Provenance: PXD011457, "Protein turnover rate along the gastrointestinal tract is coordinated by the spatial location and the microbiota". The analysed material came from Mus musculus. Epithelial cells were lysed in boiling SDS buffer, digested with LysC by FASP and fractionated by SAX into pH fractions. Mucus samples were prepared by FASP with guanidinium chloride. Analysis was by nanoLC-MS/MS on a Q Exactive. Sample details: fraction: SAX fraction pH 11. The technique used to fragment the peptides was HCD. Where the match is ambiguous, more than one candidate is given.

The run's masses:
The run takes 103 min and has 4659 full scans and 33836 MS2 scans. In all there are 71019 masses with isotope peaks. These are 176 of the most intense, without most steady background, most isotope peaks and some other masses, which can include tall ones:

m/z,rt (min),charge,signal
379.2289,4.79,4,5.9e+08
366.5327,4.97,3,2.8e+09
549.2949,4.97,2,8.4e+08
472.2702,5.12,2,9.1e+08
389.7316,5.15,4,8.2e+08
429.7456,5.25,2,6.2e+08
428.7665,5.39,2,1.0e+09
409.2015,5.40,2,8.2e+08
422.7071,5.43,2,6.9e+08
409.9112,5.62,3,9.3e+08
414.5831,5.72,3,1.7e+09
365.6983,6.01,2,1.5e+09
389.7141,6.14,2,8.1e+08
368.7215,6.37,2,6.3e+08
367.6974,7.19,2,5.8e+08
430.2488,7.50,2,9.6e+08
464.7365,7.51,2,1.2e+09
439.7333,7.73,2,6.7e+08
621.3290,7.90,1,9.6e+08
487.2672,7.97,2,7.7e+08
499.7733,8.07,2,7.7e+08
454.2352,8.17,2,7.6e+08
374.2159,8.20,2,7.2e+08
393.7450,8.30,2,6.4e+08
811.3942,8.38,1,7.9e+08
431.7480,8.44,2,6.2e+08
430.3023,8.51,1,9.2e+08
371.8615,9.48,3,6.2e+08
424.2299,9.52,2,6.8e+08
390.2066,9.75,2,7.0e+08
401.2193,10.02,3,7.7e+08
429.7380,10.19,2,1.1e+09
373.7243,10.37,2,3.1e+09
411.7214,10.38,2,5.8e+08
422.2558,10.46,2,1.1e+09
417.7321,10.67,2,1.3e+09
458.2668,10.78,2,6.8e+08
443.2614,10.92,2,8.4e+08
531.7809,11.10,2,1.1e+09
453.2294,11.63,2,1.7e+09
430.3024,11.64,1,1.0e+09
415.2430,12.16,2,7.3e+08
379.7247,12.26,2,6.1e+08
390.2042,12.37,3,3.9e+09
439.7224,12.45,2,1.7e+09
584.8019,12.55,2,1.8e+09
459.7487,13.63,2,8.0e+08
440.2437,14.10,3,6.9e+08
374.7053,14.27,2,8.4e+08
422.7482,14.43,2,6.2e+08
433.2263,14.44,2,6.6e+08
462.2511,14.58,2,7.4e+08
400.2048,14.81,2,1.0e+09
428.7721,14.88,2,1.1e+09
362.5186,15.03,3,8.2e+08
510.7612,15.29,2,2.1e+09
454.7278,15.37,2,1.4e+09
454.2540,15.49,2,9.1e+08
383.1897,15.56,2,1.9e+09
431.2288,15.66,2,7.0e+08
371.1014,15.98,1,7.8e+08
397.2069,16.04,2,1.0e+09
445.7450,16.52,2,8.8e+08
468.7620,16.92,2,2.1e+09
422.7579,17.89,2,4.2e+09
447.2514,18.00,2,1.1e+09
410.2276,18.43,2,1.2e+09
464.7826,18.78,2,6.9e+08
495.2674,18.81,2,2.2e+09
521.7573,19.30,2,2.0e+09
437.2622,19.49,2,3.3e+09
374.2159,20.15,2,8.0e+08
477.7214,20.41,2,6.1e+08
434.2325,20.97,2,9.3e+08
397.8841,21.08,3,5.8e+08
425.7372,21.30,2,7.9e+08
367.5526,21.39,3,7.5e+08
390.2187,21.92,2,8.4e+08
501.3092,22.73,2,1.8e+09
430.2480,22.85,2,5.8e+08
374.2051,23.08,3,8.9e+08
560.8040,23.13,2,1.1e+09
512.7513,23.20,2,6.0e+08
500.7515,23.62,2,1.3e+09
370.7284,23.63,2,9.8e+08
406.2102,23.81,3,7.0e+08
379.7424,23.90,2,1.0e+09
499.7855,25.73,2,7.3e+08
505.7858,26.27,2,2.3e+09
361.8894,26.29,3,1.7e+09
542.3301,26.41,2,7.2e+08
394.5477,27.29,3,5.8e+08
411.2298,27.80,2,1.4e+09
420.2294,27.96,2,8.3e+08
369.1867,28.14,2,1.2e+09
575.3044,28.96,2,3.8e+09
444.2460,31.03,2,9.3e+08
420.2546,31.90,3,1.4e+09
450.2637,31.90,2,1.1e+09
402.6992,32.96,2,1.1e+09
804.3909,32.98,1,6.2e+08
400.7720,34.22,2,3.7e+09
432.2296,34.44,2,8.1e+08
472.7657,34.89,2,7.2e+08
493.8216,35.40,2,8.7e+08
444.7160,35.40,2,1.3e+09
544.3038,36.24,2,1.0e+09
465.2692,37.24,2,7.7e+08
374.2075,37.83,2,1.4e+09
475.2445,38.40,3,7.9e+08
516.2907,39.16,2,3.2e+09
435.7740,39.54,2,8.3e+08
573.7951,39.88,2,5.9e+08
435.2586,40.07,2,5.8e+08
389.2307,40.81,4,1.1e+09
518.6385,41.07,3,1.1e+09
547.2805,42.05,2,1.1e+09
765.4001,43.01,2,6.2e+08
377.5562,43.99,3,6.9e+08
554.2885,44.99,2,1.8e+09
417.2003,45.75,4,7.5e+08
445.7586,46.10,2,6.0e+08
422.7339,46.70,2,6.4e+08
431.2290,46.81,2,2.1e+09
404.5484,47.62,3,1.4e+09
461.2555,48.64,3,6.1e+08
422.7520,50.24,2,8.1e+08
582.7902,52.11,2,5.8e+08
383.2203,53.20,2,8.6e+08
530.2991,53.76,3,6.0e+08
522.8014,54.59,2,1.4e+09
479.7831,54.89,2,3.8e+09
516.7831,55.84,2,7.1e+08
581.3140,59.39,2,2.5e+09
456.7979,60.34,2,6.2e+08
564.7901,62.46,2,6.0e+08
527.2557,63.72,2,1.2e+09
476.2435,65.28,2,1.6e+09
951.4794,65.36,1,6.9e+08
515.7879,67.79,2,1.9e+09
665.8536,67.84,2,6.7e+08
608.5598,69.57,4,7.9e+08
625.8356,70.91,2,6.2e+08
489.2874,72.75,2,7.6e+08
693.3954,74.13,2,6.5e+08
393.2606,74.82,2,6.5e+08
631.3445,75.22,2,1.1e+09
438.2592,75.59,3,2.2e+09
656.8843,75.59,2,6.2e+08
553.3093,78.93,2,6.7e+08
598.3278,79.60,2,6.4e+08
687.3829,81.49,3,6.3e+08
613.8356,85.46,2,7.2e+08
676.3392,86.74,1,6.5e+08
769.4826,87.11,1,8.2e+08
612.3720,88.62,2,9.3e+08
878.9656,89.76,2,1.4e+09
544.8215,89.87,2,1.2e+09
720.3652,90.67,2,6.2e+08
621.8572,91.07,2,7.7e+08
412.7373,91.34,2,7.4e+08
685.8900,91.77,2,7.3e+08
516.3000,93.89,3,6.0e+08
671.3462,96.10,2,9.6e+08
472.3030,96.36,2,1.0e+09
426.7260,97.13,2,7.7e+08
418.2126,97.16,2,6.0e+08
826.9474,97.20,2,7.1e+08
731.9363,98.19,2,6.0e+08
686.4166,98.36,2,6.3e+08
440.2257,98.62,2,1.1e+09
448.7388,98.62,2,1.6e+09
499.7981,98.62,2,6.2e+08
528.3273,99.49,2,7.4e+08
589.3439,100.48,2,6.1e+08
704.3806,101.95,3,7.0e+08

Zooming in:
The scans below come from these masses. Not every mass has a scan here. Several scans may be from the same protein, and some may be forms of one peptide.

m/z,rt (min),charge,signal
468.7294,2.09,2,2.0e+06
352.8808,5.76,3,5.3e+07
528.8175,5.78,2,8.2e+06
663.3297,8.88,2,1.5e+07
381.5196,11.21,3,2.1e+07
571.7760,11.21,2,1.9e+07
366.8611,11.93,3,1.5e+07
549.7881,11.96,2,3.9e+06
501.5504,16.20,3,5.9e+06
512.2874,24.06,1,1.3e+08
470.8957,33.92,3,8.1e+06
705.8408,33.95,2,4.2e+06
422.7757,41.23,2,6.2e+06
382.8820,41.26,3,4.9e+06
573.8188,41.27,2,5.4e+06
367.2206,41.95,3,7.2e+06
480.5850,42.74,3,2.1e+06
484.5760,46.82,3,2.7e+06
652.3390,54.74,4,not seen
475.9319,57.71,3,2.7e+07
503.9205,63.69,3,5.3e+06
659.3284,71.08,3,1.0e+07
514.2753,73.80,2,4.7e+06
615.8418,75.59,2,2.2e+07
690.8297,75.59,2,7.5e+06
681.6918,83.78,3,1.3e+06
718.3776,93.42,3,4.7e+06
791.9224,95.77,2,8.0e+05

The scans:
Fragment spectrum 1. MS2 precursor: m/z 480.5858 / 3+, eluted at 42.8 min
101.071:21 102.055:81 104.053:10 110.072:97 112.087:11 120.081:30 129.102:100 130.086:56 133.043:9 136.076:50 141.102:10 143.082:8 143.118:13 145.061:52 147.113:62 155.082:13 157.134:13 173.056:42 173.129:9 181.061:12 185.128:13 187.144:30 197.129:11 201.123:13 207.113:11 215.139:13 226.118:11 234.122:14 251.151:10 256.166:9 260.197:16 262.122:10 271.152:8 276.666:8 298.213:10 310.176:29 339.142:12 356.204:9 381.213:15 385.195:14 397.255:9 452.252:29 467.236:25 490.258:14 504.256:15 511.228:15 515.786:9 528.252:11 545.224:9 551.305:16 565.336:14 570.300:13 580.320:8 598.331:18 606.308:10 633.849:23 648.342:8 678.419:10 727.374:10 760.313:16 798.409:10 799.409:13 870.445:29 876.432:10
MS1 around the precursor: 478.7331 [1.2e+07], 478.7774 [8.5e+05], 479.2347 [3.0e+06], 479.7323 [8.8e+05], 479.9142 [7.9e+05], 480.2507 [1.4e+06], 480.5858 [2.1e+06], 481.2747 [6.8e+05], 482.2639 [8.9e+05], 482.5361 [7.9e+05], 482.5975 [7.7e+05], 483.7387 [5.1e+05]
Peak assignments: 101.071 imm. Q | 112.087 imm. R-NH3 | 129.102 y1-H2O | 130.086 y1-NH3 | 133.043 imm. C(cam) | 136.076 imm. Y | 147.113 y1 | 256.166 internal IAA | 271.152 b2 | 298.213 internal LIA | 310.176 y2 | 381.213 y3 | 385.195 b3 | 452.252 y4 | 545.224 b4 | 565.336 y5 | 678.419 y6 | 760.313 b6
First choice: NRNC[Carbamidomethyl]SQLIAAYK as its M+2 isotope (highly likely)
Protein: E3 ubiquitin-protein ligase HECTD1 (Hectd1, Q69ZR2)

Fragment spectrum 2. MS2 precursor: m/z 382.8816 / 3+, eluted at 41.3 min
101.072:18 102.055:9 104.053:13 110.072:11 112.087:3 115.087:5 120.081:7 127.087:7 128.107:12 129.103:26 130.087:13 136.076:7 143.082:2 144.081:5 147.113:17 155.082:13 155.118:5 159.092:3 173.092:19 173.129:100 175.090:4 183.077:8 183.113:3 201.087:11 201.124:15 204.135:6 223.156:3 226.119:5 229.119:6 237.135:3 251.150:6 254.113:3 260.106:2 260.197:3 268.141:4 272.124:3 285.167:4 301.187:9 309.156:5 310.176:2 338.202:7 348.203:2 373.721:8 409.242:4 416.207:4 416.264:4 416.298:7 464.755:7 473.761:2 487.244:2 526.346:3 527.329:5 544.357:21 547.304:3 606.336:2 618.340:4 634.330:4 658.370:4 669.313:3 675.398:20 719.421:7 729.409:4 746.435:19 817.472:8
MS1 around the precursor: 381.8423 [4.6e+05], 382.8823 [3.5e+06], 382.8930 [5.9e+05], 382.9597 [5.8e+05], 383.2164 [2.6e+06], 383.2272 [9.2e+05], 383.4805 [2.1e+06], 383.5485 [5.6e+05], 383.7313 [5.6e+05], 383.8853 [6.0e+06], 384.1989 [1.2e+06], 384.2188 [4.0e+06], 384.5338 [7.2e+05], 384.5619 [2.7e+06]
Peak assignments: 101.072 imm. Q | 102.055 imm. E | 104.053 imm. M | 112.087 imm. R-NH3 | 115.087 internal AA-CO | 129.103 y1-H2O | 130.087 y1-NH3 | 143.082 internal AA | 147.113 y1 | 173.092 internal EA-CO | 173.129 a2 | 183.077 internal EA-H2O | 183.113 b2-H2O | 201.087 internal EA | 201.124 b2 | 229.119 internal VE | 254.113 internal EAA-H2O | 260.106 internal MQ | 260.197 y2 | 272.124 internal EAA | 285.167 internal QR | 338.202 y5²⁺ | 373.721 y6²⁺ | 409.242 y7²⁺ | 416.207 internal MQR | 416.298 y3 | 464.755 y8-H2O²⁺ | 473.761 y8²⁺ | 487.244 internal AMQR | 526.346 y4-H2O | 527.329 y4-NH3 | 544.357 y4 | 658.370 y5-NH3 | 675.398 y5 | 729.409 y6-NH3 | 746.435 y6 | 817.472 y7
First choice: TVEAAMQRLK (almost certain)
Protein: F-box only protein 22 (Fbxo22, Q78JE5)

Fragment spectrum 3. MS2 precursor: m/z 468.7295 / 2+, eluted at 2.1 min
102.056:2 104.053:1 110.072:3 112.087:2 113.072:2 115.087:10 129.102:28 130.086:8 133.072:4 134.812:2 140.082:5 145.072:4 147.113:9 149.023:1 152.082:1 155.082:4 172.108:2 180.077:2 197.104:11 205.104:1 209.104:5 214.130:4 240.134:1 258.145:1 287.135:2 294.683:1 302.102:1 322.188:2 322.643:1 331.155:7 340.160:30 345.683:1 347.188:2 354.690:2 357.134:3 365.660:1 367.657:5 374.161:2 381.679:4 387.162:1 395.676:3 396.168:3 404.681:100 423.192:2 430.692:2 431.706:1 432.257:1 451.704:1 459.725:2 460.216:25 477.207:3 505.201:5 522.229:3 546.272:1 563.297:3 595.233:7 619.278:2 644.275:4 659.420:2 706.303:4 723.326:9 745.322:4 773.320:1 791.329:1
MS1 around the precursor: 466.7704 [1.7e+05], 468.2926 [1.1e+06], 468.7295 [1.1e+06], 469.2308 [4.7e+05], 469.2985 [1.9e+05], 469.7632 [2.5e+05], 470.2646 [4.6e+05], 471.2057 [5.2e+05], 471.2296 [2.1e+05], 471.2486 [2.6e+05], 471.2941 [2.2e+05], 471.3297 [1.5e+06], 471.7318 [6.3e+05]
Peak assignments: 102.056 imm. E | 104.053 imm. M | 112.087 imm. R-NH3 | 129.102 y1-H2O | 130.086 y1-NH3 | 147.113 y1 | 197.104 b2-NH3 | 214.130 b2 | 258.145 y2-H2O | 322.643 b5-NH3²⁺ | 331.155 b5²⁺ | 357.134 b3-NH3 | 374.161 b3 | 387.162 b6-NH3²⁺ | 395.676 b6²⁺ | 431.706 y6-NH3²⁺ | 432.257 y3 | 459.725 prec-H2O²⁺ | 460.216 prec-NH3²⁺ | 477.207 a4 | 505.201 b4 | 546.272 y4-NH3 | 563.297 y4 | 644.275 b5-NH3 | 706.303 y5-NH3 | 723.326 y5 | 773.320 b6-NH3
First choice: GRC[Carbamidomethyl]MREK (almost certain)
Protein: Muscleblind-like protein 2 (Mbnl2, Q8C181)

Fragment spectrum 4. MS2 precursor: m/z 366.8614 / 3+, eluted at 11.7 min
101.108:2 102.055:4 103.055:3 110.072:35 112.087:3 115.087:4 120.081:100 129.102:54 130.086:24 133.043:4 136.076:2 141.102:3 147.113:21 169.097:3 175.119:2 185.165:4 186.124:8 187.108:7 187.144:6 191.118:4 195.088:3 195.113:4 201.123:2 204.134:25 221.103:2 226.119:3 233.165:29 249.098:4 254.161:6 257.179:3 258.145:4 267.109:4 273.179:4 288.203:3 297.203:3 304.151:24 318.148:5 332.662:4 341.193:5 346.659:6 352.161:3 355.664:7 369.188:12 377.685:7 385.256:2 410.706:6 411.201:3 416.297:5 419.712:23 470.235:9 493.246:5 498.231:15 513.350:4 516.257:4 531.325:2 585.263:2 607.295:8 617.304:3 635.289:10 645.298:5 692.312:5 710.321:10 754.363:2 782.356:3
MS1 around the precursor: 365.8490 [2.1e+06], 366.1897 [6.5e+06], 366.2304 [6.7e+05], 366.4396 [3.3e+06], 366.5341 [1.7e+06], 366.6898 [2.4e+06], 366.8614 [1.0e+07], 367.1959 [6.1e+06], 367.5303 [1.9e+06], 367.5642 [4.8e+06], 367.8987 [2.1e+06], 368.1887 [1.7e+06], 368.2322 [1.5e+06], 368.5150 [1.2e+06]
Peak assignments: 101.108 imm. K | 102.055 imm. E | 110.072 imm. H | 112.087 imm. R-NH3 | 120.081 imm. F | 129.102 y1-H2O | 130.086 y1-NH3 | 147.113 y1 | 186.124 y2-H2O | 187.108 y2-NH3 | 195.088 internal HG | 204.134 y2 | 233.165 a2 | 249.098 internal EH-H2O | 254.161 internal PR | 267.109 internal EH | 341.193 y3 | 369.188 internal PRD | 410.706 y7-H2O²⁺ | 411.201 y7-NH3²⁺ | 419.712 y7²⁺ | 470.235 y4 | 493.246 y8²⁺ | 498.231 internal PRDE | 516.257 internal FPRD | 585.263 y5 | 635.289 internal PRDEH | 692.312 internal PRDEHG
First choice: LFPRDEHGK (almost certain)
Protein: 3-alpha-hydroxysteroid dehydrogenase type 1 (Akr1c14, Q91WT7)

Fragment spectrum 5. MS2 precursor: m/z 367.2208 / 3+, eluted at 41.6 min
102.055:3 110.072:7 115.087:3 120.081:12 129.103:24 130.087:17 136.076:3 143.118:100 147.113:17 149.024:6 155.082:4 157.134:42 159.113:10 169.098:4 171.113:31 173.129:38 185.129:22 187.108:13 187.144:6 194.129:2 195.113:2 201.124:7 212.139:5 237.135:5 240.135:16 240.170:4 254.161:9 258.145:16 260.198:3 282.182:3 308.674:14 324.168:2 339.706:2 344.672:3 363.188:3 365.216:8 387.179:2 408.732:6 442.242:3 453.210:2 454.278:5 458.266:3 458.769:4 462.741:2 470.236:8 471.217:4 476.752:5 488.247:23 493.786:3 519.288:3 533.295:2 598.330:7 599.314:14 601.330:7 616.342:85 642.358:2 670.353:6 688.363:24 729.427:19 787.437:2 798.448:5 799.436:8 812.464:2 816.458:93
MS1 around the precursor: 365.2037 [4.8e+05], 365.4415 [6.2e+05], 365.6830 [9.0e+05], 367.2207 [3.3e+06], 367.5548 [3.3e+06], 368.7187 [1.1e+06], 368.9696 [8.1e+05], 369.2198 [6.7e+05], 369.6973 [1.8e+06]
Peak assignments: 102.055 imm. E | 129.103 y1-H2O | 130.087 y1-NH3 | 143.118 internal AV-CO | 147.113 y1 | 157.134 a2 | 159.113 internal VS-CO | 169.098 internal VS-H2O | 171.113 internal AV | 173.129 internal SL-CO | 185.129 b2 | 187.108 internal VS | 201.124 internal SL | 254.161 internal PR | 258.145 y2-H2O | 308.674 y5²⁺ | 363.188 y3 | 365.216 y6²⁺ | 408.732 y7²⁺ | 454.278 internal SLPR | 458.266 y8²⁺ | 470.236 internal PRSE | 493.786 y9²⁺ | 519.288 y4 | 598.330 y5-H2O | 599.314 y5-NH3 | 616.342 y5 | 729.427 y6 | 798.448 y7-H2O | 799.436 y7-NH3 | 816.458 y7
First choice: IAVSLPRSEK (almost certain)
Protein: Small G protein signaling modulator 3 (Sgsm3, Q8VCZ6)

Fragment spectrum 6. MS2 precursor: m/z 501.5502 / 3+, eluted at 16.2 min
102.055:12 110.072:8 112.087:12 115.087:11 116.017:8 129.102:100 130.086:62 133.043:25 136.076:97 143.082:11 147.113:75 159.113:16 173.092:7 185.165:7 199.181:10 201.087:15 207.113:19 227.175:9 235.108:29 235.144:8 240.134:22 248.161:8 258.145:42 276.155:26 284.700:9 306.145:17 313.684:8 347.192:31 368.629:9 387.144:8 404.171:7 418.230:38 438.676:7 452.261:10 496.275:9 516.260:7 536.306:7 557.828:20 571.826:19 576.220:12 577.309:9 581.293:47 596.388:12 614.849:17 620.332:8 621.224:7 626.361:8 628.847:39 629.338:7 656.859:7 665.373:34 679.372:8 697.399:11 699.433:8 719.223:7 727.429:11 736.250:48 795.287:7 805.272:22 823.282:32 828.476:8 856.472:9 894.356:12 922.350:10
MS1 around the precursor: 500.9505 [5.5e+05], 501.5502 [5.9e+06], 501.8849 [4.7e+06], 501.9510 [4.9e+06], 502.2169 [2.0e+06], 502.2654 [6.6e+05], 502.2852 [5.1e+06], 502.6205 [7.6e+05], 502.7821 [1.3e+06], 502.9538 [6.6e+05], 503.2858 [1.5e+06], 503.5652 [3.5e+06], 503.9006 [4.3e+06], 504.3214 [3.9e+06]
Peak assignments: 102.055 imm. E | 112.087 imm. R-NH3 | 115.087 internal AA-CO | 129.102 y1-H2O | 130.086 y1-NH3 | 133.043 a1 | 136.076 imm. Y | 143.082 internal AA | 147.113 y1 | 173.092 internal AE-CO | 201.087 internal AE | 207.113 internal YA-CO | 235.108 internal YA | 258.145 y2-H2O | 276.155 y2 | 306.145 internal YAA | 347.192 y3 | 368.629 b6²⁺ | 387.144 b3-NH3 | 404.171 b3 | 418.230 y4 | 581.293 y5 | 621.224 b5 | 719.223 b6-NH3 | 736.250 b6 | 795.287 a7 | 805.272 b7-H2O | 823.282 b7 | 894.356 a8 | 922.350 b8
First choice: C[Carbamidomethyl]SRC[Carbamidomethyl]GDSVYAAEK (almost certain)
Protein: Cysteine and glycine-rich protein 2 (Csrp2, P97314)

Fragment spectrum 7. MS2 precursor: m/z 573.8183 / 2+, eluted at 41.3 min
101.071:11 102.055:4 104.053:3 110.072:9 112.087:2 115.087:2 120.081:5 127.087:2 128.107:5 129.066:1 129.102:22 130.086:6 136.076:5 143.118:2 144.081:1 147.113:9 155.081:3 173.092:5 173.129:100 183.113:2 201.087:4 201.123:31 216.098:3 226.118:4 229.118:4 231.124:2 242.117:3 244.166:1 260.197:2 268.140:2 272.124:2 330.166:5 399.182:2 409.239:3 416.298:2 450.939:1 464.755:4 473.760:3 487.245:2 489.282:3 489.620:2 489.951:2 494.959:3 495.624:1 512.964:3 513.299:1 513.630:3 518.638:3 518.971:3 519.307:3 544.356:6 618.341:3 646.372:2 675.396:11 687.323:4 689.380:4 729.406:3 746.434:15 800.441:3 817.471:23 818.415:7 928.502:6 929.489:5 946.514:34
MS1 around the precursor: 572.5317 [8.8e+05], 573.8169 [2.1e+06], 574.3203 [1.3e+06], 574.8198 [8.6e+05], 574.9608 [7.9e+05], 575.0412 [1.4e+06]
Same neutral mass as scan 2, at another charge and at about the same time. Shared peaks include that scan's y2, y3, y4, y5, y6, y7, y7²⁺ and y8²⁺.
Peak assignments: 101.071 imm. Q | 102.055 imm. E | 104.053 imm. M | 112.087 imm. R-NH3 | 129.102 y1-H2O | 130.086 y1-NH3 | 147.113 y1 | 173.092 internal EA-CO | 173.129 a2 | 183.113 b2-H2O | 201.087 internal EA | 201.123 b2 | 229.118 internal VE | 260.197 y2 | 272.124 internal EAA | 330.166 b3 | 409.239 y7²⁺ | 416.298 y3 | 464.755 y8-H2O²⁺ | 473.760 y8²⁺ | 487.245 internal AMQR | 544.356 y4 | 675.396 y5 | 729.406 y6-NH3 | 746.434 y6 | 800.441 y7-NH3 | 817.471 y7 | 928.502 y8-H2O | 929.489 y8-NH3 | 946.514 y8
First choice: TVEAAMQRLK (almost certain)
Protein: F-box only protein 22 (Fbxo22, Q78JE5)

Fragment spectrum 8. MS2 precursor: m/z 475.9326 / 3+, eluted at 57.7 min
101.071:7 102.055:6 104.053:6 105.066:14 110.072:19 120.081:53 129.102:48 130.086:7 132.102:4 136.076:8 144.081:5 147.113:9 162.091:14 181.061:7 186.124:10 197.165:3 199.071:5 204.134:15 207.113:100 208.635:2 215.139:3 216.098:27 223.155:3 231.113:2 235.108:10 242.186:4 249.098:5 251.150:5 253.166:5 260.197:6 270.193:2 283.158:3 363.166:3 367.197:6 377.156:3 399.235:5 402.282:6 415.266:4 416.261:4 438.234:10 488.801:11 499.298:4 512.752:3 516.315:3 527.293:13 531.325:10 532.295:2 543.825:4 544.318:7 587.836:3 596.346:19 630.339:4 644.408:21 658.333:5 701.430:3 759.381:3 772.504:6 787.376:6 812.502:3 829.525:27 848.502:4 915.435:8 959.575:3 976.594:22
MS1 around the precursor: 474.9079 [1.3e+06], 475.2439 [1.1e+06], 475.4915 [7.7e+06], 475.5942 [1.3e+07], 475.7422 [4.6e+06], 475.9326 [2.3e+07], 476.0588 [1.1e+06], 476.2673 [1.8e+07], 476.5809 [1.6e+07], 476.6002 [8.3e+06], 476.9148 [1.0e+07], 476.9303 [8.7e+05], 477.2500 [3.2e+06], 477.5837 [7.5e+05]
Peak assignments: 101.071 imm. Q | 102.055 imm. E | 120.081 imm. F | 129.102 y1-H2O | 130.086 y1-NH3 | 147.113 y1 | 186.124 internal GK | 207.113 a2 | 216.098 internal SQ | 235.108 b2 | 242.186 internal KL | 363.166 internal FSQ | 402.282 y3 | 415.266 y7²⁺ | 488.801 y8²⁺ | 531.325 y4 | 543.825 y9-H2O²⁺ | 544.318 y9-NH3²⁺ | 587.836 y10-NH3²⁺ | 596.346 y10²⁺ | 644.408 y5 | 772.504 y6 | 812.502 y7-NH3 | 829.525 y7 | 959.575 y8-NH3 | 976.594 y8
First choice: SFSQFGKLERVK (almost certain)
Protein: Heterogeneous nuclear ribonucleoprotein Q (Syncrip, Q7TMK9)
Likely interfering peptide: LREQMEQHLKL, 3+, precursor 475.59. Ions: 132.102 y1 | 260.197 y2 | 270.193 b2 | 399.235 b3 | 527.293 b4 | 658.333 b5 | 787.376 b6 | 915.435 b7

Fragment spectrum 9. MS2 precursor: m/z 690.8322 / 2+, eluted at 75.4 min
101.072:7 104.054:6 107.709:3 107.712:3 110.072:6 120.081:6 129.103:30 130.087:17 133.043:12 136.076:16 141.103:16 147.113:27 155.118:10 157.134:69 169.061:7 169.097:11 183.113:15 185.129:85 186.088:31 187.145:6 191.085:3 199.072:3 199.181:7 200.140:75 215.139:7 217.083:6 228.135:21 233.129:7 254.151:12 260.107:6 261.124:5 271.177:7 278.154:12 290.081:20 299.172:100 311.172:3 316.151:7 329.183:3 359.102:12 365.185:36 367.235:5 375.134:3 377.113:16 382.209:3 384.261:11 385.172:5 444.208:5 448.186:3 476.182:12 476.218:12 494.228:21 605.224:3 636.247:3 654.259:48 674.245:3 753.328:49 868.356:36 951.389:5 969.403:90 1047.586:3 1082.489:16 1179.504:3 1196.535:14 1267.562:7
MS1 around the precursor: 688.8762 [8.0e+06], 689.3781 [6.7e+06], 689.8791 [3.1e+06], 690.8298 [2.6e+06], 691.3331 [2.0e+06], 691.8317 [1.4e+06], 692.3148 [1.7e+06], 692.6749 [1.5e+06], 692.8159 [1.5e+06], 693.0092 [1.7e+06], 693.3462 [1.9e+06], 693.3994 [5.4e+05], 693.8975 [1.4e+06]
Peak assignments: 104.054 imm. M | 129.103 y1-H2O | 130.087 y1-NH3 | 133.043 imm. C(cam) | 147.113 y1 | 157.134 a2 | 185.129 b2 | 186.088 internal AN | 187.145 internal IT-CO | 199.072 internal TD-H2O | 200.140 internal NI-CO | 215.139 internal IT | 217.083 internal TD | 228.135 internal NI | 260.107 internal VC[Carbamidomethyl] | 261.124 y2-NH3 | 271.177 a3 | 278.154 y2 | 290.081 internal C[Carbamidomethyl]E | 299.172 b3 | 311.172 internal NIT-H2O | 316.151 internal TDV | 329.183 internal NIT | 359.102 internal C[Carbamidomethyl]ES-H2O | 365.185 y3 | 375.134 internal DVC[Carbamidomethyl] | 377.113 internal C[Carbamidomethyl]ES | 444.208 internal NITD | 476.182 internal TDVC[Carbamidomethyl] | 476.218 y4-H2O | 494.228 y4 | 636.247 y5-H2O | 654.259 y5 | 753.328 y6 | 868.356 y7 | 951.389 y8-H2O | 969.403 y8 | 1082.489 y9 | 1179.504 y10-NH3 | 1196.535 y10 | 1267.562 y11
First choice: IANITDVC[Carbamidomethyl]ESMK (almost certain)
Protein: Hepatocyte nuclear factor 4-alpha (Hnf4a, P49698)

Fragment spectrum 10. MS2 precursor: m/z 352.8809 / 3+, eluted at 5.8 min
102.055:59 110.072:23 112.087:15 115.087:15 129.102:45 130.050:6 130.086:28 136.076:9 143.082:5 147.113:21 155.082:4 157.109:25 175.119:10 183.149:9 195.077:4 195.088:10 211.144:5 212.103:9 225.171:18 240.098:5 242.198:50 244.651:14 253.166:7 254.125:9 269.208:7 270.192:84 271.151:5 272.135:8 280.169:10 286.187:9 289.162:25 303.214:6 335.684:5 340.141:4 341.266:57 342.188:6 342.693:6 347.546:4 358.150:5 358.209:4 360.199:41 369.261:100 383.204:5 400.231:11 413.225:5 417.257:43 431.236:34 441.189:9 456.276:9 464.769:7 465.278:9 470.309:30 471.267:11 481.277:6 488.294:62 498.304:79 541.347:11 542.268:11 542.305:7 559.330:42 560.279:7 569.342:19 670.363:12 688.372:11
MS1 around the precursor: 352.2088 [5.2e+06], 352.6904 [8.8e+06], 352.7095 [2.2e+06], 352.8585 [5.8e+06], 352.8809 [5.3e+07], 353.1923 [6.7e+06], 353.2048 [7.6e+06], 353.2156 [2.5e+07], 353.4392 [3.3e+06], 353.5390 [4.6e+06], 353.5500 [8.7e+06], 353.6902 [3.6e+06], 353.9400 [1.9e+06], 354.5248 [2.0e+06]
Peak assignments: 102.055 imm. E | 112.087 imm. R-NH3 | 115.087 internal AA-CO | 129.102 y1-H2O | 130.086 y1-NH3 | 143.082 internal AA | 147.113 y1 | 242.198 a2 | 244.651 y4²⁺ | 253.166 b2-NH3 | 270.192 b2 | 271.151 internal NR | 280.169 y5²⁺ | 286.187 y2-NH3 | 303.214 y2 | 335.684 y6-H2O²⁺ | 341.266 a3 | 342.188 internal ANR | 369.261 b3 | 400.231 y3-NH3 | 413.225 internal AANR | 417.257 y3 | 470.309 a4 | 471.267 y4-NH3 | 481.277 b4-NH3 | 488.294 y4 | 498.304 b4 | 541.347 a5 | 542.305 y5-NH3 | 559.330 y5 | 569.342 b5 | 670.363 y6-H2O | 688.372 y6
First choice: RIVEAANRK (almost certain)
Protein: NADH dehydrogenase [ubiquinone] 1 alpha subcomplex assembly factor 2 (Ndufaf2, Q59J78)

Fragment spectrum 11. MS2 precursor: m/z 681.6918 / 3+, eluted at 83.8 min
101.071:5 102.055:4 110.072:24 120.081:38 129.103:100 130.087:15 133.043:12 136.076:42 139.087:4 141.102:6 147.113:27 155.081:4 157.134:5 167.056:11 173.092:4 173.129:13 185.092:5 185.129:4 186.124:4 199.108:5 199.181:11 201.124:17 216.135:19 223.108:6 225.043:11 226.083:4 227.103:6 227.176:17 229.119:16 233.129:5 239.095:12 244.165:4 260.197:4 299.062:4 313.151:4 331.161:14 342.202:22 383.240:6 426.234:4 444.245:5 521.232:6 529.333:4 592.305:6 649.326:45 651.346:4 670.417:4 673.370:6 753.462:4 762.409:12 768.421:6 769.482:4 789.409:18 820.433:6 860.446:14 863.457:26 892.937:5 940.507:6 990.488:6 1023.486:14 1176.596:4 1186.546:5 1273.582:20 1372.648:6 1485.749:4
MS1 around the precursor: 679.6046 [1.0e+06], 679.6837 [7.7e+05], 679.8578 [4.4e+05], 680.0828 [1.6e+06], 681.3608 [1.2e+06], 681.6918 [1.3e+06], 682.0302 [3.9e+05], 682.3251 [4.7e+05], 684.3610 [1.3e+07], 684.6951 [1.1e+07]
Peak assignments: 129.103 y1-H2O | 130.087 y1-NH3 | 133.043 imm. C(cam) | 136.076 imm. Y | 147.113 y1 | 199.108 b2-NH3 | 216.135 b2 | 313.151 b3-H2O | 331.161 b3 | 342.202 internal DII | 426.234 b4-H2O | 444.245 b4 | 592.305 y5 | 649.326 y6 | 670.417 b6 | 762.409 y7 | 769.482 b7 | 863.457 y8 | 1023.486 y9 | 1186.546 y10 | 1273.582 y11 | 1372.648 y12 | 1485.749 y13
First choice: SKDIILVSYC[Carbamidomethyl]TLGSSRDK as its M+1 isotope (almost certain)
Protein: 3-alpha-hydroxysteroid dehydrogenase type 1 (Akr1c14, Q91WT7)

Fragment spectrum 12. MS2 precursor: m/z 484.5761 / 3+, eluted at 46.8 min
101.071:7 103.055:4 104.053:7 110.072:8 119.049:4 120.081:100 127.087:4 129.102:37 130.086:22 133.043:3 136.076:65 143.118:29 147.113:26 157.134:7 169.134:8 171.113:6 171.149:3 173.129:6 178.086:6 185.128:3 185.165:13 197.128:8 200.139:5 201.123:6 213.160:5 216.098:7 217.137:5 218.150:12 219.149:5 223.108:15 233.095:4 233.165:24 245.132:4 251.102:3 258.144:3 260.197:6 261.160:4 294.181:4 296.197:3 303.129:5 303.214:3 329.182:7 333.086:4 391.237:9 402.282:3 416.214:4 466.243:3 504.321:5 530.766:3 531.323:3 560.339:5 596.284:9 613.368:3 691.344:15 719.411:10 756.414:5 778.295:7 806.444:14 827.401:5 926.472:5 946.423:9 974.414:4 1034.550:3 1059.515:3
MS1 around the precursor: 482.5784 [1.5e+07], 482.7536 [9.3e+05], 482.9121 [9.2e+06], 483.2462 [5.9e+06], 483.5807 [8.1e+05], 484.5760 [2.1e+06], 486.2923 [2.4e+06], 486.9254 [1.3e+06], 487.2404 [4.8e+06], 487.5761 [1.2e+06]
Peak assignments: 104.053 imm. M | 120.081 imm. F | 129.102 y1-H2O | 130.086 y1-NH3 | 133.043 imm. C(cam) | 147.113 y1 | 200.139 y2-H2O | 201.123 y2-NH3 | 218.150 y2 | 233.165 a2 | 261.160 b2 | 466.243 y8²⁺ | 530.766 y9²⁺ | 596.284 y10²⁺
First choice: FLMEC[Carbamidomethyl]RNSPVAK (highly likely)
Protein: Eukaryotic translation initiation factor 4E-binding protein 1 (Eif4ebp1, Q60876)

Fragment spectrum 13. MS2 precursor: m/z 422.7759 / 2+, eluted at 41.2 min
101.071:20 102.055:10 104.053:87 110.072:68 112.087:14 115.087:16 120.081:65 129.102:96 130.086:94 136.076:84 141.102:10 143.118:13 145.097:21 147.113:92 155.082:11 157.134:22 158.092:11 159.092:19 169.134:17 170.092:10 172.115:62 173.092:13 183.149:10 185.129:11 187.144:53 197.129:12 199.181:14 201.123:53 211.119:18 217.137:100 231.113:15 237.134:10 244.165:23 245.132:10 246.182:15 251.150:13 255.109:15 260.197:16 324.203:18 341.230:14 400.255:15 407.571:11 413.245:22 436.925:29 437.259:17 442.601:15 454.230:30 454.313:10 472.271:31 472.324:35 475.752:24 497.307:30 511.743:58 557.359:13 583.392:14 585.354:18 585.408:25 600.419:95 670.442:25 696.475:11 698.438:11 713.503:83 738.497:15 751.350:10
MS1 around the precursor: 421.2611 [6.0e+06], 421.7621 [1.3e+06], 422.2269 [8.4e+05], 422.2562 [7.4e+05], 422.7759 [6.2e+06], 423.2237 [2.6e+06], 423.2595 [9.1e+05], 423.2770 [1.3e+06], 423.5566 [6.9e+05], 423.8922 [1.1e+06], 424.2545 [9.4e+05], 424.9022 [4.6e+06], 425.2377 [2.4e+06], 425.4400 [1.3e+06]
Peak assignments: 104.053 imm. M | 112.087 imm. R-NH3 | 129.102 y1-H2O | 130.086 y1-NH3 | 147.113 y1 | 217.137 a2 | 245.132 b2 | 260.197 y2 | 341.230 internal LAR | 454.313 internal LARL | 472.271 b4 | 557.359 a5 | 583.392 y5-NH3 | 585.354 b5 | 600.419 y5 | 670.442 a6 | 696.475 y6-NH3 | 698.438 b6 | 713.503 y6
First choice: MLARLLK (almost certain)
Protein: ADP-ribosylation factor-binding protein GGA1 (Gga1, Q8R0H9)

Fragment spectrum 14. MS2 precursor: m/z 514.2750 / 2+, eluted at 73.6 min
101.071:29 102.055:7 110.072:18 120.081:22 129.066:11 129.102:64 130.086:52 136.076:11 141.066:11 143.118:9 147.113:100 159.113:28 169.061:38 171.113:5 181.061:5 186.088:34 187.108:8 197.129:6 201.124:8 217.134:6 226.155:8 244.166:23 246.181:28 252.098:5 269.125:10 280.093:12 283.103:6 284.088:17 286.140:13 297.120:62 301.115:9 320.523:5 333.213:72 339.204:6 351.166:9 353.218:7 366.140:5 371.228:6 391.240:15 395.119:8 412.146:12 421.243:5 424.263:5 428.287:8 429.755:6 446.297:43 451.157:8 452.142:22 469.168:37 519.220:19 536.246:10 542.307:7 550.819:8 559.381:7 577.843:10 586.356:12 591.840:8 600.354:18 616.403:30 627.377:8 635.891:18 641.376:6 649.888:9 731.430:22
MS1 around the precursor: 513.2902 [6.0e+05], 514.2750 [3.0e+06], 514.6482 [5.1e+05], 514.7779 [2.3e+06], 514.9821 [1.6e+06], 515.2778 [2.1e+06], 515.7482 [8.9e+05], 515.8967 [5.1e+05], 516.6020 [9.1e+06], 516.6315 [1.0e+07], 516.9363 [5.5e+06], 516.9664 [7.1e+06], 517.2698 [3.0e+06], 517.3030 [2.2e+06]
Peak assignments: 101.071 imm. Q | 129.102 y1-H2O | 130.086 y1-NH3 | 141.066 a2 | 143.118 internal GL-CO | 147.113 y1 | 159.113 internal SV-CO | 169.061 b2 | 171.113 internal GL | 186.088 internal GQ | 187.108 internal SV | 201.124 internal LS | 246.181 y2 | 269.125 a3 | 280.093 b3-NH3 | 286.140 internal DGL | 297.120 b3 | 301.115 internal GQD | 333.213 y3 | 371.228 internal GLLS | 395.119 b4-NH3 | 412.146 b4 | 421.243 y8-H2O²⁺ | 428.287 y4-H2O | 446.297 y4 | 451.157 b5-H2O | 452.142 b5-NH3 | 469.168 b5 | 559.381 y5 | 616.403 y6 | 731.430 y7
First choice: [Gln->pyro-Glu]-QGQDGLLSVK (almost certain)
Protein: Endoplasmic reticulum resident protein 29 (Erp29, P57759)

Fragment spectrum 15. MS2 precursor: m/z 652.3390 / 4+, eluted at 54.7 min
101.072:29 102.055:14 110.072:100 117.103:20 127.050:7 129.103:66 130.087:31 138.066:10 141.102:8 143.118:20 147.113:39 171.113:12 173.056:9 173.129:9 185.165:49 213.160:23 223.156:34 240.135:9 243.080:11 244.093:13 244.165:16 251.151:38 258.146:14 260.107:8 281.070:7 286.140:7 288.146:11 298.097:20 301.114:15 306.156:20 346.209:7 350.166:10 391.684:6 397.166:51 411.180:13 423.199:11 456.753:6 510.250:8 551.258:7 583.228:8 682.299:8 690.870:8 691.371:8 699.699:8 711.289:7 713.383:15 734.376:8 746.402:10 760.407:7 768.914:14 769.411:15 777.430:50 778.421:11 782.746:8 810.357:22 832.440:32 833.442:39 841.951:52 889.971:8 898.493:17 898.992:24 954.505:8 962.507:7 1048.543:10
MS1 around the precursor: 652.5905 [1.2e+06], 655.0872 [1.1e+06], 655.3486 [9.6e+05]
Peak assignments: 101.072 imm. Q | 102.055 imm. E | 110.072 imm. H | 129.103 y1-H2O | 130.087 y1-NH3 | 143.118 internal LG-CO | 147.113 y1 | 171.113 internal LG | 173.056 internal GD | 223.156 internal HL-CO | 244.093 internal DQ | 251.151 internal HL | 258.146 y2-NH3 | 260.107 b2 | 286.140 internal LGD | 298.097 internal C[Carbamidomethyl]H | 301.114 internal GDQ | 346.209 y3 | 397.166 b3 | 411.180 internal C[Carbamidomethyl]HL | 423.199 internal HLGD | 456.753 y8-NH3²⁺ | 510.250 b4 | 682.299 b6 | 690.870 y12-NH3²⁺ | 691.371 y12-NH3²⁺ M+1 | 768.914 y14-NH3²⁺ | 769.411 y14-NH3²⁺ M+1 | 777.430 y14²⁺ | 782.746 y21³⁺ | 810.357 b7 | 833.442 y15-NH3²⁺ | 841.951 y15²⁺ | 889.971 y16-NH3²⁺ | 898.493 y16²⁺ | 898.992 y16²⁺ M+1 | 1048.543 y19²⁺
First choice: VC[Carbamidomethyl]HLGDQLEGVNTPRQRAVEAQK as its M+1 isotope (highly likely)
Protein: Exocyst complex component 5 (Exoc5, Q3TPX4)

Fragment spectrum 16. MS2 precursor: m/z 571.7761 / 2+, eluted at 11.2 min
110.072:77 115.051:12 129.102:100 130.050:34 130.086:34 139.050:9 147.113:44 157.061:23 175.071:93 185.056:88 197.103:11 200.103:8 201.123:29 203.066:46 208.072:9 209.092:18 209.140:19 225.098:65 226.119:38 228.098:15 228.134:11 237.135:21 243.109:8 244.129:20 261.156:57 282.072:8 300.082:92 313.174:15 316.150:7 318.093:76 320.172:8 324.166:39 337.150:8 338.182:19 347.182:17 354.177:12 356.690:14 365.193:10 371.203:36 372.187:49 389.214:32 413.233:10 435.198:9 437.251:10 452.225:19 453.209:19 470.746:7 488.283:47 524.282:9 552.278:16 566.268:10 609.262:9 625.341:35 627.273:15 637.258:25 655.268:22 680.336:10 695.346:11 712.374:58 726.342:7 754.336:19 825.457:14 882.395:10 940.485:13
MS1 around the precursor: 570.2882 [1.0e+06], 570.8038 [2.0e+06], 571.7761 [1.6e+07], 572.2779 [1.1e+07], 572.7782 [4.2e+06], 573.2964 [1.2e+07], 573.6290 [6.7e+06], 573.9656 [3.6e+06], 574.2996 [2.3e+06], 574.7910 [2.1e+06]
Peak assignments: 110.072 imm. H | 129.102 y1-H2O | 130.086 y1-NH3 | 147.113 y1 | 175.071 a2 | 185.056 b2-H2O | 197.103 internal SH-CO | 201.123 internal LS | 203.066 b2 | 209.140 internal HV-CO | 225.098 internal SH | 228.134 internal VQ | 237.135 internal HV | 243.109 internal QN | 244.129 y2-NH3 | 261.156 y2 | 300.082 b3-H2O | 313.174 y5²⁺ | 316.150 internal SDL | 318.093 b3 | 320.172 internal LSH-H2O | 324.166 internal SHV | 338.182 internal LSH | 356.690 y6²⁺ | 365.193 internal HVQ | 371.203 y3-H2O | 372.187 y3-NH3 | 389.214 y3 | 413.233 y7²⁺ | 437.251 internal LSHV | 452.225 internal SHVQ | 453.209 internal DLSH | 470.746 y8²⁺ | 488.283 y4 | 625.341 y5 | 627.273 a6 | 637.258 b6-H2O | 655.268 b6 | 695.346 y6-NH3 | 712.374 y6 | 726.342 a7 | 754.336 b7 | 825.457 y7 | 882.395 b8 | 940.485 y8
First choice: DSDLSHVQNK (almost certain)
Protein: Heterogeneous nuclear ribonucleoprotein Q (Syncrip, Q7TMK9)

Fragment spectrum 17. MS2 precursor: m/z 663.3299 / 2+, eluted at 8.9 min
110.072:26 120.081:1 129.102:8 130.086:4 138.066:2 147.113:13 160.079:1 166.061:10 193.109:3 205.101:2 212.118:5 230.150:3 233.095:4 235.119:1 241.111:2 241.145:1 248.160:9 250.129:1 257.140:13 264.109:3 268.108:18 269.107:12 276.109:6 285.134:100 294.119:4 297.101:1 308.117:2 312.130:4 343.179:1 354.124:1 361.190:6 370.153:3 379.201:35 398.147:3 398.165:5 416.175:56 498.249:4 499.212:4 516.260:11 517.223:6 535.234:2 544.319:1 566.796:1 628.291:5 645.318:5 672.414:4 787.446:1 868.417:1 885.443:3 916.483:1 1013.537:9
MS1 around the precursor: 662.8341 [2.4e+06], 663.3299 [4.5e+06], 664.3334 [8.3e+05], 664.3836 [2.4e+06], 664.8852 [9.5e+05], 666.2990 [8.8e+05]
Peak assignments: 110.072 imm. H | 129.102 y1-H2O | 130.086 y1-NH3 | 147.113 y1 | 294.119 b3-H2O | 312.130 b3 | 566.796 y10-H2O²⁺ | 672.414 y6 | 787.446 y7 | 916.483 y8 | 1013.537 y9
First choice: SSHPEDLRAANK as its M+1 isotope (more likely than not)
Protein: ADP-ribosylation factor-binding protein GGA1 (Gga1, Q8R0H9), if the peptide is right

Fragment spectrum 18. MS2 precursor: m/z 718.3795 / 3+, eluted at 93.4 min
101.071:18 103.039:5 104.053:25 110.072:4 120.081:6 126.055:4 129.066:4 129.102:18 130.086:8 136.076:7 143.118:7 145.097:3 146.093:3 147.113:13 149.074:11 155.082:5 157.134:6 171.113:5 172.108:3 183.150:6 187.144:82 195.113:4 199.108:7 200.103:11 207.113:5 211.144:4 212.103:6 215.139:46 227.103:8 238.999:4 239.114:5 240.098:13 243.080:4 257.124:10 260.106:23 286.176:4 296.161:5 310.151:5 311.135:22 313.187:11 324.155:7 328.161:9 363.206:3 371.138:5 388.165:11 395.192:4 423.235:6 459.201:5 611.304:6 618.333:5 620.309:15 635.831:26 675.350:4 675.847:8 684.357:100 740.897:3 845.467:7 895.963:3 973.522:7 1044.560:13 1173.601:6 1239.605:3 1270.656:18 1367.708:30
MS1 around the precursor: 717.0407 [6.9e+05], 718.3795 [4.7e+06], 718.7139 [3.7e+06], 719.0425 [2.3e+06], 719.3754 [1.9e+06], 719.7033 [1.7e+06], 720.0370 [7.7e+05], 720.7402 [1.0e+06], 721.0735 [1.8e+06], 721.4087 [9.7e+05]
Peak assignments: 101.071 imm. Q | 104.053 imm. M | 129.102 y1-H2O | 130.086 y1-NH3 | 147.113 y1 | 172.108 internal QA-CO | 183.150 internal LP-CO | 187.144 a2 | 195.113 internal PP | 199.108 internal PE-CO | 200.103 internal QA | 211.144 internal LP | 215.139 b2 | 227.103 internal PE | 257.124 internal QQ | 260.106 internal MQ | 313.187 internal QAL | 324.155 internal PPE | 328.161 internal QQA | 388.165 internal MQQ | 395.192 internal PPEA | 423.235 y6²⁺ | 459.201 internal MQQA | 618.333 y4 | 635.831 y10²⁺ | 675.350 y11-H2O²⁺ | 675.847 y11-NH3²⁺ | 684.357 y11²⁺ | 740.897 y12²⁺ | 845.467 y6 | 895.963 y15-NH3²⁺ | 973.522 y7 | 1044.560 y8 | 1173.601 y9 | 1270.656 y10 | 1367.708 y11
First choice: TLMQQALPPEAQQVRWEK (almost certain)
Protein: ADP-ribosylation factor-binding protein GGA1 (Gga1, Q8R0H9)

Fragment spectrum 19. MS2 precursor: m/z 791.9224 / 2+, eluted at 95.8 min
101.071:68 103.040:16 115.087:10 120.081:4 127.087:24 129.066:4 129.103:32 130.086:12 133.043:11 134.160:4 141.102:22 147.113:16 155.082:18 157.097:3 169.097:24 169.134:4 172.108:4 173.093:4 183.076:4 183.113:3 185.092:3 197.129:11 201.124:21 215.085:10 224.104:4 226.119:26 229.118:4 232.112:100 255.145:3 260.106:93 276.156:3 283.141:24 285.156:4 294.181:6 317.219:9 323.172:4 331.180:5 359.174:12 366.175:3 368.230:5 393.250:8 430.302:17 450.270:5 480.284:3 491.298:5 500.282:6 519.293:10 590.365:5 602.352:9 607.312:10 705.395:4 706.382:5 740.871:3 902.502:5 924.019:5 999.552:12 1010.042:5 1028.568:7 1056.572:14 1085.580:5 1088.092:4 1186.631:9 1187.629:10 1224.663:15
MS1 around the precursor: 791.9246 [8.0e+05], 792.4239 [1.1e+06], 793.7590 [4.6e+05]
Peak assignments: 129.103 y1-H2O | 130.086 y1-NH3 | 133.043 a1 | 147.113 y1 | 226.119 internal PAG | 232.112 a2 | 260.106 b2 | 276.156 y2 | 294.181 internal PPV | 323.172 internal PAGP | 331.180 a3 | 359.174 b3 | 393.250 internal PPVV | 480.284 internal PPVVS | 500.282 y9²⁺ | 519.293 internal PAGPPV | 607.312 y5 | 706.382 y6 | 902.502 y8 | 999.552 y9 | 1056.572 y10 | 1224.663 y12
First choice: C[Carbamidomethyl]VVPAGPPVVSIMEK (almost certain)
Protein: Myotubularin-related protein 13 (Sbf2, E9PXF8)
Likely interfering peptide: GPQITGPSLEGDLGLK, 2+, precursor 791.43. Ions: 155.082 b2 | 283.141 b3 | 317.219 y3 | 430.302 y4 | 602.352 y6 | 1028.568 y10 | 1085.580 y11 | 1186.631 y12

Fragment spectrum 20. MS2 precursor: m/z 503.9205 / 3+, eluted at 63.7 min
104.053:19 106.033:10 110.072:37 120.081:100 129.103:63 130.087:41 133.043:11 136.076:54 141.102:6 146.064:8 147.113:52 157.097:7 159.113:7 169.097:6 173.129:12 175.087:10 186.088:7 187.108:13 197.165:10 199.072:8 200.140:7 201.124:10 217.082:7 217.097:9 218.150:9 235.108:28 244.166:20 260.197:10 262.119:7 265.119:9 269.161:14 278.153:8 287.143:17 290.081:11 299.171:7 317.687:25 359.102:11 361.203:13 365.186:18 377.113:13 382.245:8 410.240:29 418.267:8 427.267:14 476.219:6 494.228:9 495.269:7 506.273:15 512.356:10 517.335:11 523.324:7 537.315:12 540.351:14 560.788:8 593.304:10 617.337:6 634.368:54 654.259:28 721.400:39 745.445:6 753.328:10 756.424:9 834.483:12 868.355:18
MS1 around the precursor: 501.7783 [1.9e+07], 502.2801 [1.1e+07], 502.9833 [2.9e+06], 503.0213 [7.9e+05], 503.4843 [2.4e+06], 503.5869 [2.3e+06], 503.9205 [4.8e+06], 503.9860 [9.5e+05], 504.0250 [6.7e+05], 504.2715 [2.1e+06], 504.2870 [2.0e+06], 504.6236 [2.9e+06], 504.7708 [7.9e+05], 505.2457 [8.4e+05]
Peak assignments: 104.053 imm. M | 129.103 y1-H2O | 130.087 y1-NH3 | 133.043 imm. C(cam) | 147.113 y1 | 278.153 y2 | 299.171 internal IAN | 359.102 internal C[Carbamidomethyl]ES-H2O | 365.186 y3 | 377.113 internal C[Carbamidomethyl]ES | 410.240 b4-NH3 | 427.267 b4 | 476.219 y4-H2O | 494.228 y4 | 512.356 a5 | 523.324 b5-NH3 | 540.351 b5 | 654.259 y5 | 753.328 y6 | 756.424 b7 | 868.355 y7
First choice: KIANITDVC[Carbamidomethyl]ESMK as its M+1 isotope (almost certain)
Protein: Hepatocyte nuclear factor 4-alpha (Hnf4a, P49698)

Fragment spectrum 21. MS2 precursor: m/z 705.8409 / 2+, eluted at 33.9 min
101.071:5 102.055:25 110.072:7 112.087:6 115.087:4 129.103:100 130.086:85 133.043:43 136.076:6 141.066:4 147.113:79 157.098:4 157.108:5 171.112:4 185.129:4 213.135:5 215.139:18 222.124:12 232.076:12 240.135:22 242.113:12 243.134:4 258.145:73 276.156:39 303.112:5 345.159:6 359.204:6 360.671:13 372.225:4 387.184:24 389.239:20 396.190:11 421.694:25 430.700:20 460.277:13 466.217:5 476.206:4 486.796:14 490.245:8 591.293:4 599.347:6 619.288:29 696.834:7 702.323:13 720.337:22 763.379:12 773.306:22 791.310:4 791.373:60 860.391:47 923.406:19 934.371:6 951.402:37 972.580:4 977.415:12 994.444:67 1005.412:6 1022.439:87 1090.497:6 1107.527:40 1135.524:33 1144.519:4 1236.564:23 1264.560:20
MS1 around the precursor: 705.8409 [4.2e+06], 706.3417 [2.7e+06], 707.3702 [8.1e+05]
Peak assignments: 102.055 imm. E | 112.087 imm. R-NH3 | 129.103 y1-H2O | 130.086 y1-NH3 | 133.043 imm. C(cam) | 147.113 y1 | 185.129 internal AL | 215.139 internal LE-CO | 232.076 internal AC[Carbamidomethyl] | 243.134 internal LE | 258.145 y2-H2O | 276.156 y2 | 303.112 internal AC[Carbamidomethyl]A | 345.159 internal C[Carbamidomethyl]AL | 359.204 b3 | 360.671 b6²⁺ | 387.184 b7-H2O²⁺ | 389.239 y3 | 396.190 b7²⁺ | 460.277 y4 | 476.206 b8²⁺ | 490.245 b4 | 591.293 a5 | 619.288 b5 | 696.834 prec-H2O²⁺ | 702.323 b6-H2O | 720.337 b6 | 763.379 a7 | 791.373 b7 | 923.406 a8 | 934.371 b8-NH3 | 951.402 b8 | 994.444 a9 | 1005.412 b9-NH3 | 1022.439 b9 | 1107.527 a10 | 1135.524 b10 | 1236.564 y11-H2O | 1264.560 b11
First choice: RTTMETAC[Carbamidomethyl]ALEK (almost certain)
Protein: F-box only protein 22 (Fbxo22, Q78JE5)

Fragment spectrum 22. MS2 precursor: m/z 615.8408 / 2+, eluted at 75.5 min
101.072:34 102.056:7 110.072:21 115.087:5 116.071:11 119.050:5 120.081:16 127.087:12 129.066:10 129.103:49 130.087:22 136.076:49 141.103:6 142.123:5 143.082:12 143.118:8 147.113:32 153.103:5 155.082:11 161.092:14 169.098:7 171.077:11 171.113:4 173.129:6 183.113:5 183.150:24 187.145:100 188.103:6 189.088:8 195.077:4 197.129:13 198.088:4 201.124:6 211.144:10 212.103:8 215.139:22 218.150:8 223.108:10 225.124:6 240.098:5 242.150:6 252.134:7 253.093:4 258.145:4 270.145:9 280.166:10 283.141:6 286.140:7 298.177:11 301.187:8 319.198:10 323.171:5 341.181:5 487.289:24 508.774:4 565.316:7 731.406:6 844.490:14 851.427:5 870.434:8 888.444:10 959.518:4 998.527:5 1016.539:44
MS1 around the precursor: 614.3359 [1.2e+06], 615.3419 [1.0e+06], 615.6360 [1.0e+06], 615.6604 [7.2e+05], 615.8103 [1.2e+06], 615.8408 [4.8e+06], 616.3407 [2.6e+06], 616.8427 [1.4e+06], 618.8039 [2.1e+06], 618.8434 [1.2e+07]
Peak assignments: 102.056 imm. E | 129.103 y1-H2O | 130.087 y1-NH3 | 147.113 y1 | 187.145 a2 | 197.129 b2-H2O | 215.139 b2 | 258.145 y2-H2O | 286.140 internal LGD | 508.774 y9²⁺ | 565.316 y10²⁺ | 731.406 y6 | 844.490 y7 | 959.518 y8 | 998.527 y9-H2O | 1016.539 y9
First choice: TLGDLVREAEK (almost certain)
Protein: Gag-Pol polyprotein (gag-pro-pol, G4V4Z1)

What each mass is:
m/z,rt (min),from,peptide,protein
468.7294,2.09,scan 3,GRC[Carbamidomethyl]MREK,Mbnl2
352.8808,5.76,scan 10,RIVEAANRK,Ndufaf2
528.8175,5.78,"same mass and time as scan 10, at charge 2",RIVEAANRK,Ndufaf2
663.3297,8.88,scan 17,SSHPEDLRAANK as its M+1 isotope (uncertain),"Gga1, if the peptide is right"
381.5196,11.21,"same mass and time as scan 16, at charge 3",DSDLSHVQNK,Syncrip
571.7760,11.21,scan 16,DSDLSHVQNK,Syncrip
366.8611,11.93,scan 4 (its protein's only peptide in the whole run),LFPRDEHGK,Akr1c14 (rests on one peptide)
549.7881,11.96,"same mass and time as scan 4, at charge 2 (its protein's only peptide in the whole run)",LFPRDEHGK,Akr1c14 (rests on one peptide)
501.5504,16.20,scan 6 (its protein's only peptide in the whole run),C[Carbamidomethyl]SRC[Carbamidomethyl]GDSVYAAEK,Csrp2 (rests on one peptide)
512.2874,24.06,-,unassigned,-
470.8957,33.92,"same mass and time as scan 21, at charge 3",RTTMETAC[Carbamidomethyl]ALEK,Fbxo22
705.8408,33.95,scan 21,RTTMETAC[Carbamidomethyl]ALEK,Fbxo22
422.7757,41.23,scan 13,MLARLLK,Gga1
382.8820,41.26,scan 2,TVEAAMQRLK,Fbxo22
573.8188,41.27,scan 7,TVEAAMQRLK,Fbxo22
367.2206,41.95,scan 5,IAVSLPRSEK,Sgsm3
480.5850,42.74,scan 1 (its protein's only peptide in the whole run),NRNC[Carbamidomethyl]SQLIAAYK as its M+2 isotope,Hectd1 (rests on one peptide)
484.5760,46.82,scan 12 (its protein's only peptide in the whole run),FLMEC[Carbamidomethyl]RNSPVAK,Eif4ebp1 (rests on one peptide)
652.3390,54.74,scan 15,VC[Carbamidomethyl]HLGDQLEGVNTPRQRAVEAQK as its M+1 isotope,Exoc5
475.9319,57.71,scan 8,SFSQFGKLERVK,Syncrip
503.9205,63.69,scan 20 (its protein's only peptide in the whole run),KIANITDVC[Carbamidomethyl]ESMK as its M+1 isotope,Hnf4a (rests on one peptide)
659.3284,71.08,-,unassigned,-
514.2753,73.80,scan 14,[Gln->pyro-Glu]-QGQDGLLSVK,Erp29
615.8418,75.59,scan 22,TLGDLVREAEK,gag-pro-pol
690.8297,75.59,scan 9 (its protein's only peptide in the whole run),IANITDVC[Carbamidomethyl]ESMK,Hnf4a (rests on one peptide)
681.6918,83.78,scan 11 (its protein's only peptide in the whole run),SKDIILVSYC[Carbamidomethyl]TLGSSRDK as its M+1 isotope,Akr1c14 (rests on one peptide)
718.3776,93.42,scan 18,TLMQQALPPEAQQVRWEK,Gga1
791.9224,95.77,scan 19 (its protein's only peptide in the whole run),C[Carbamidomethyl]VVPAGPPVVSIMEK,Sbf2 (rests on one peptide)

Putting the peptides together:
- Scans 2, 7 and 21: 2 peptides of F-box only protein 22 (Fbxo22, Q78JE5). These scans cover residues 125-136 and 300-309 of its 402 residues.
- Scans 4 and 11: 2 peptides of 3-alpha-hydroxysteroid dehydrogenase type 1 (Akr1c14, Q91WT7). These scans cover residues 128-136 and 208-225 of its 323 residues.
- Scans 8 and 16: 2 peptides of Heterogeneous nuclear ribonucleoprotein Q (Syncrip, Q7TMK9). These scans cover residues 82-91 and 357-368 of its 623 residues.
- Scans 9 and 20: 2 peptides of Hepatocyte nuclear factor 4-alpha (Hnf4a, P49698). These scans cover residues 180-192 of its 474 residues.
- Scans 13 and 18: 2 peptides of ADP-ribosylation factor-binding protein GGA1 (Gga1, Q8R0H9). These scans cover residues 177-183 and 428-445 of its 635 residues. Scan 17 may belong here too.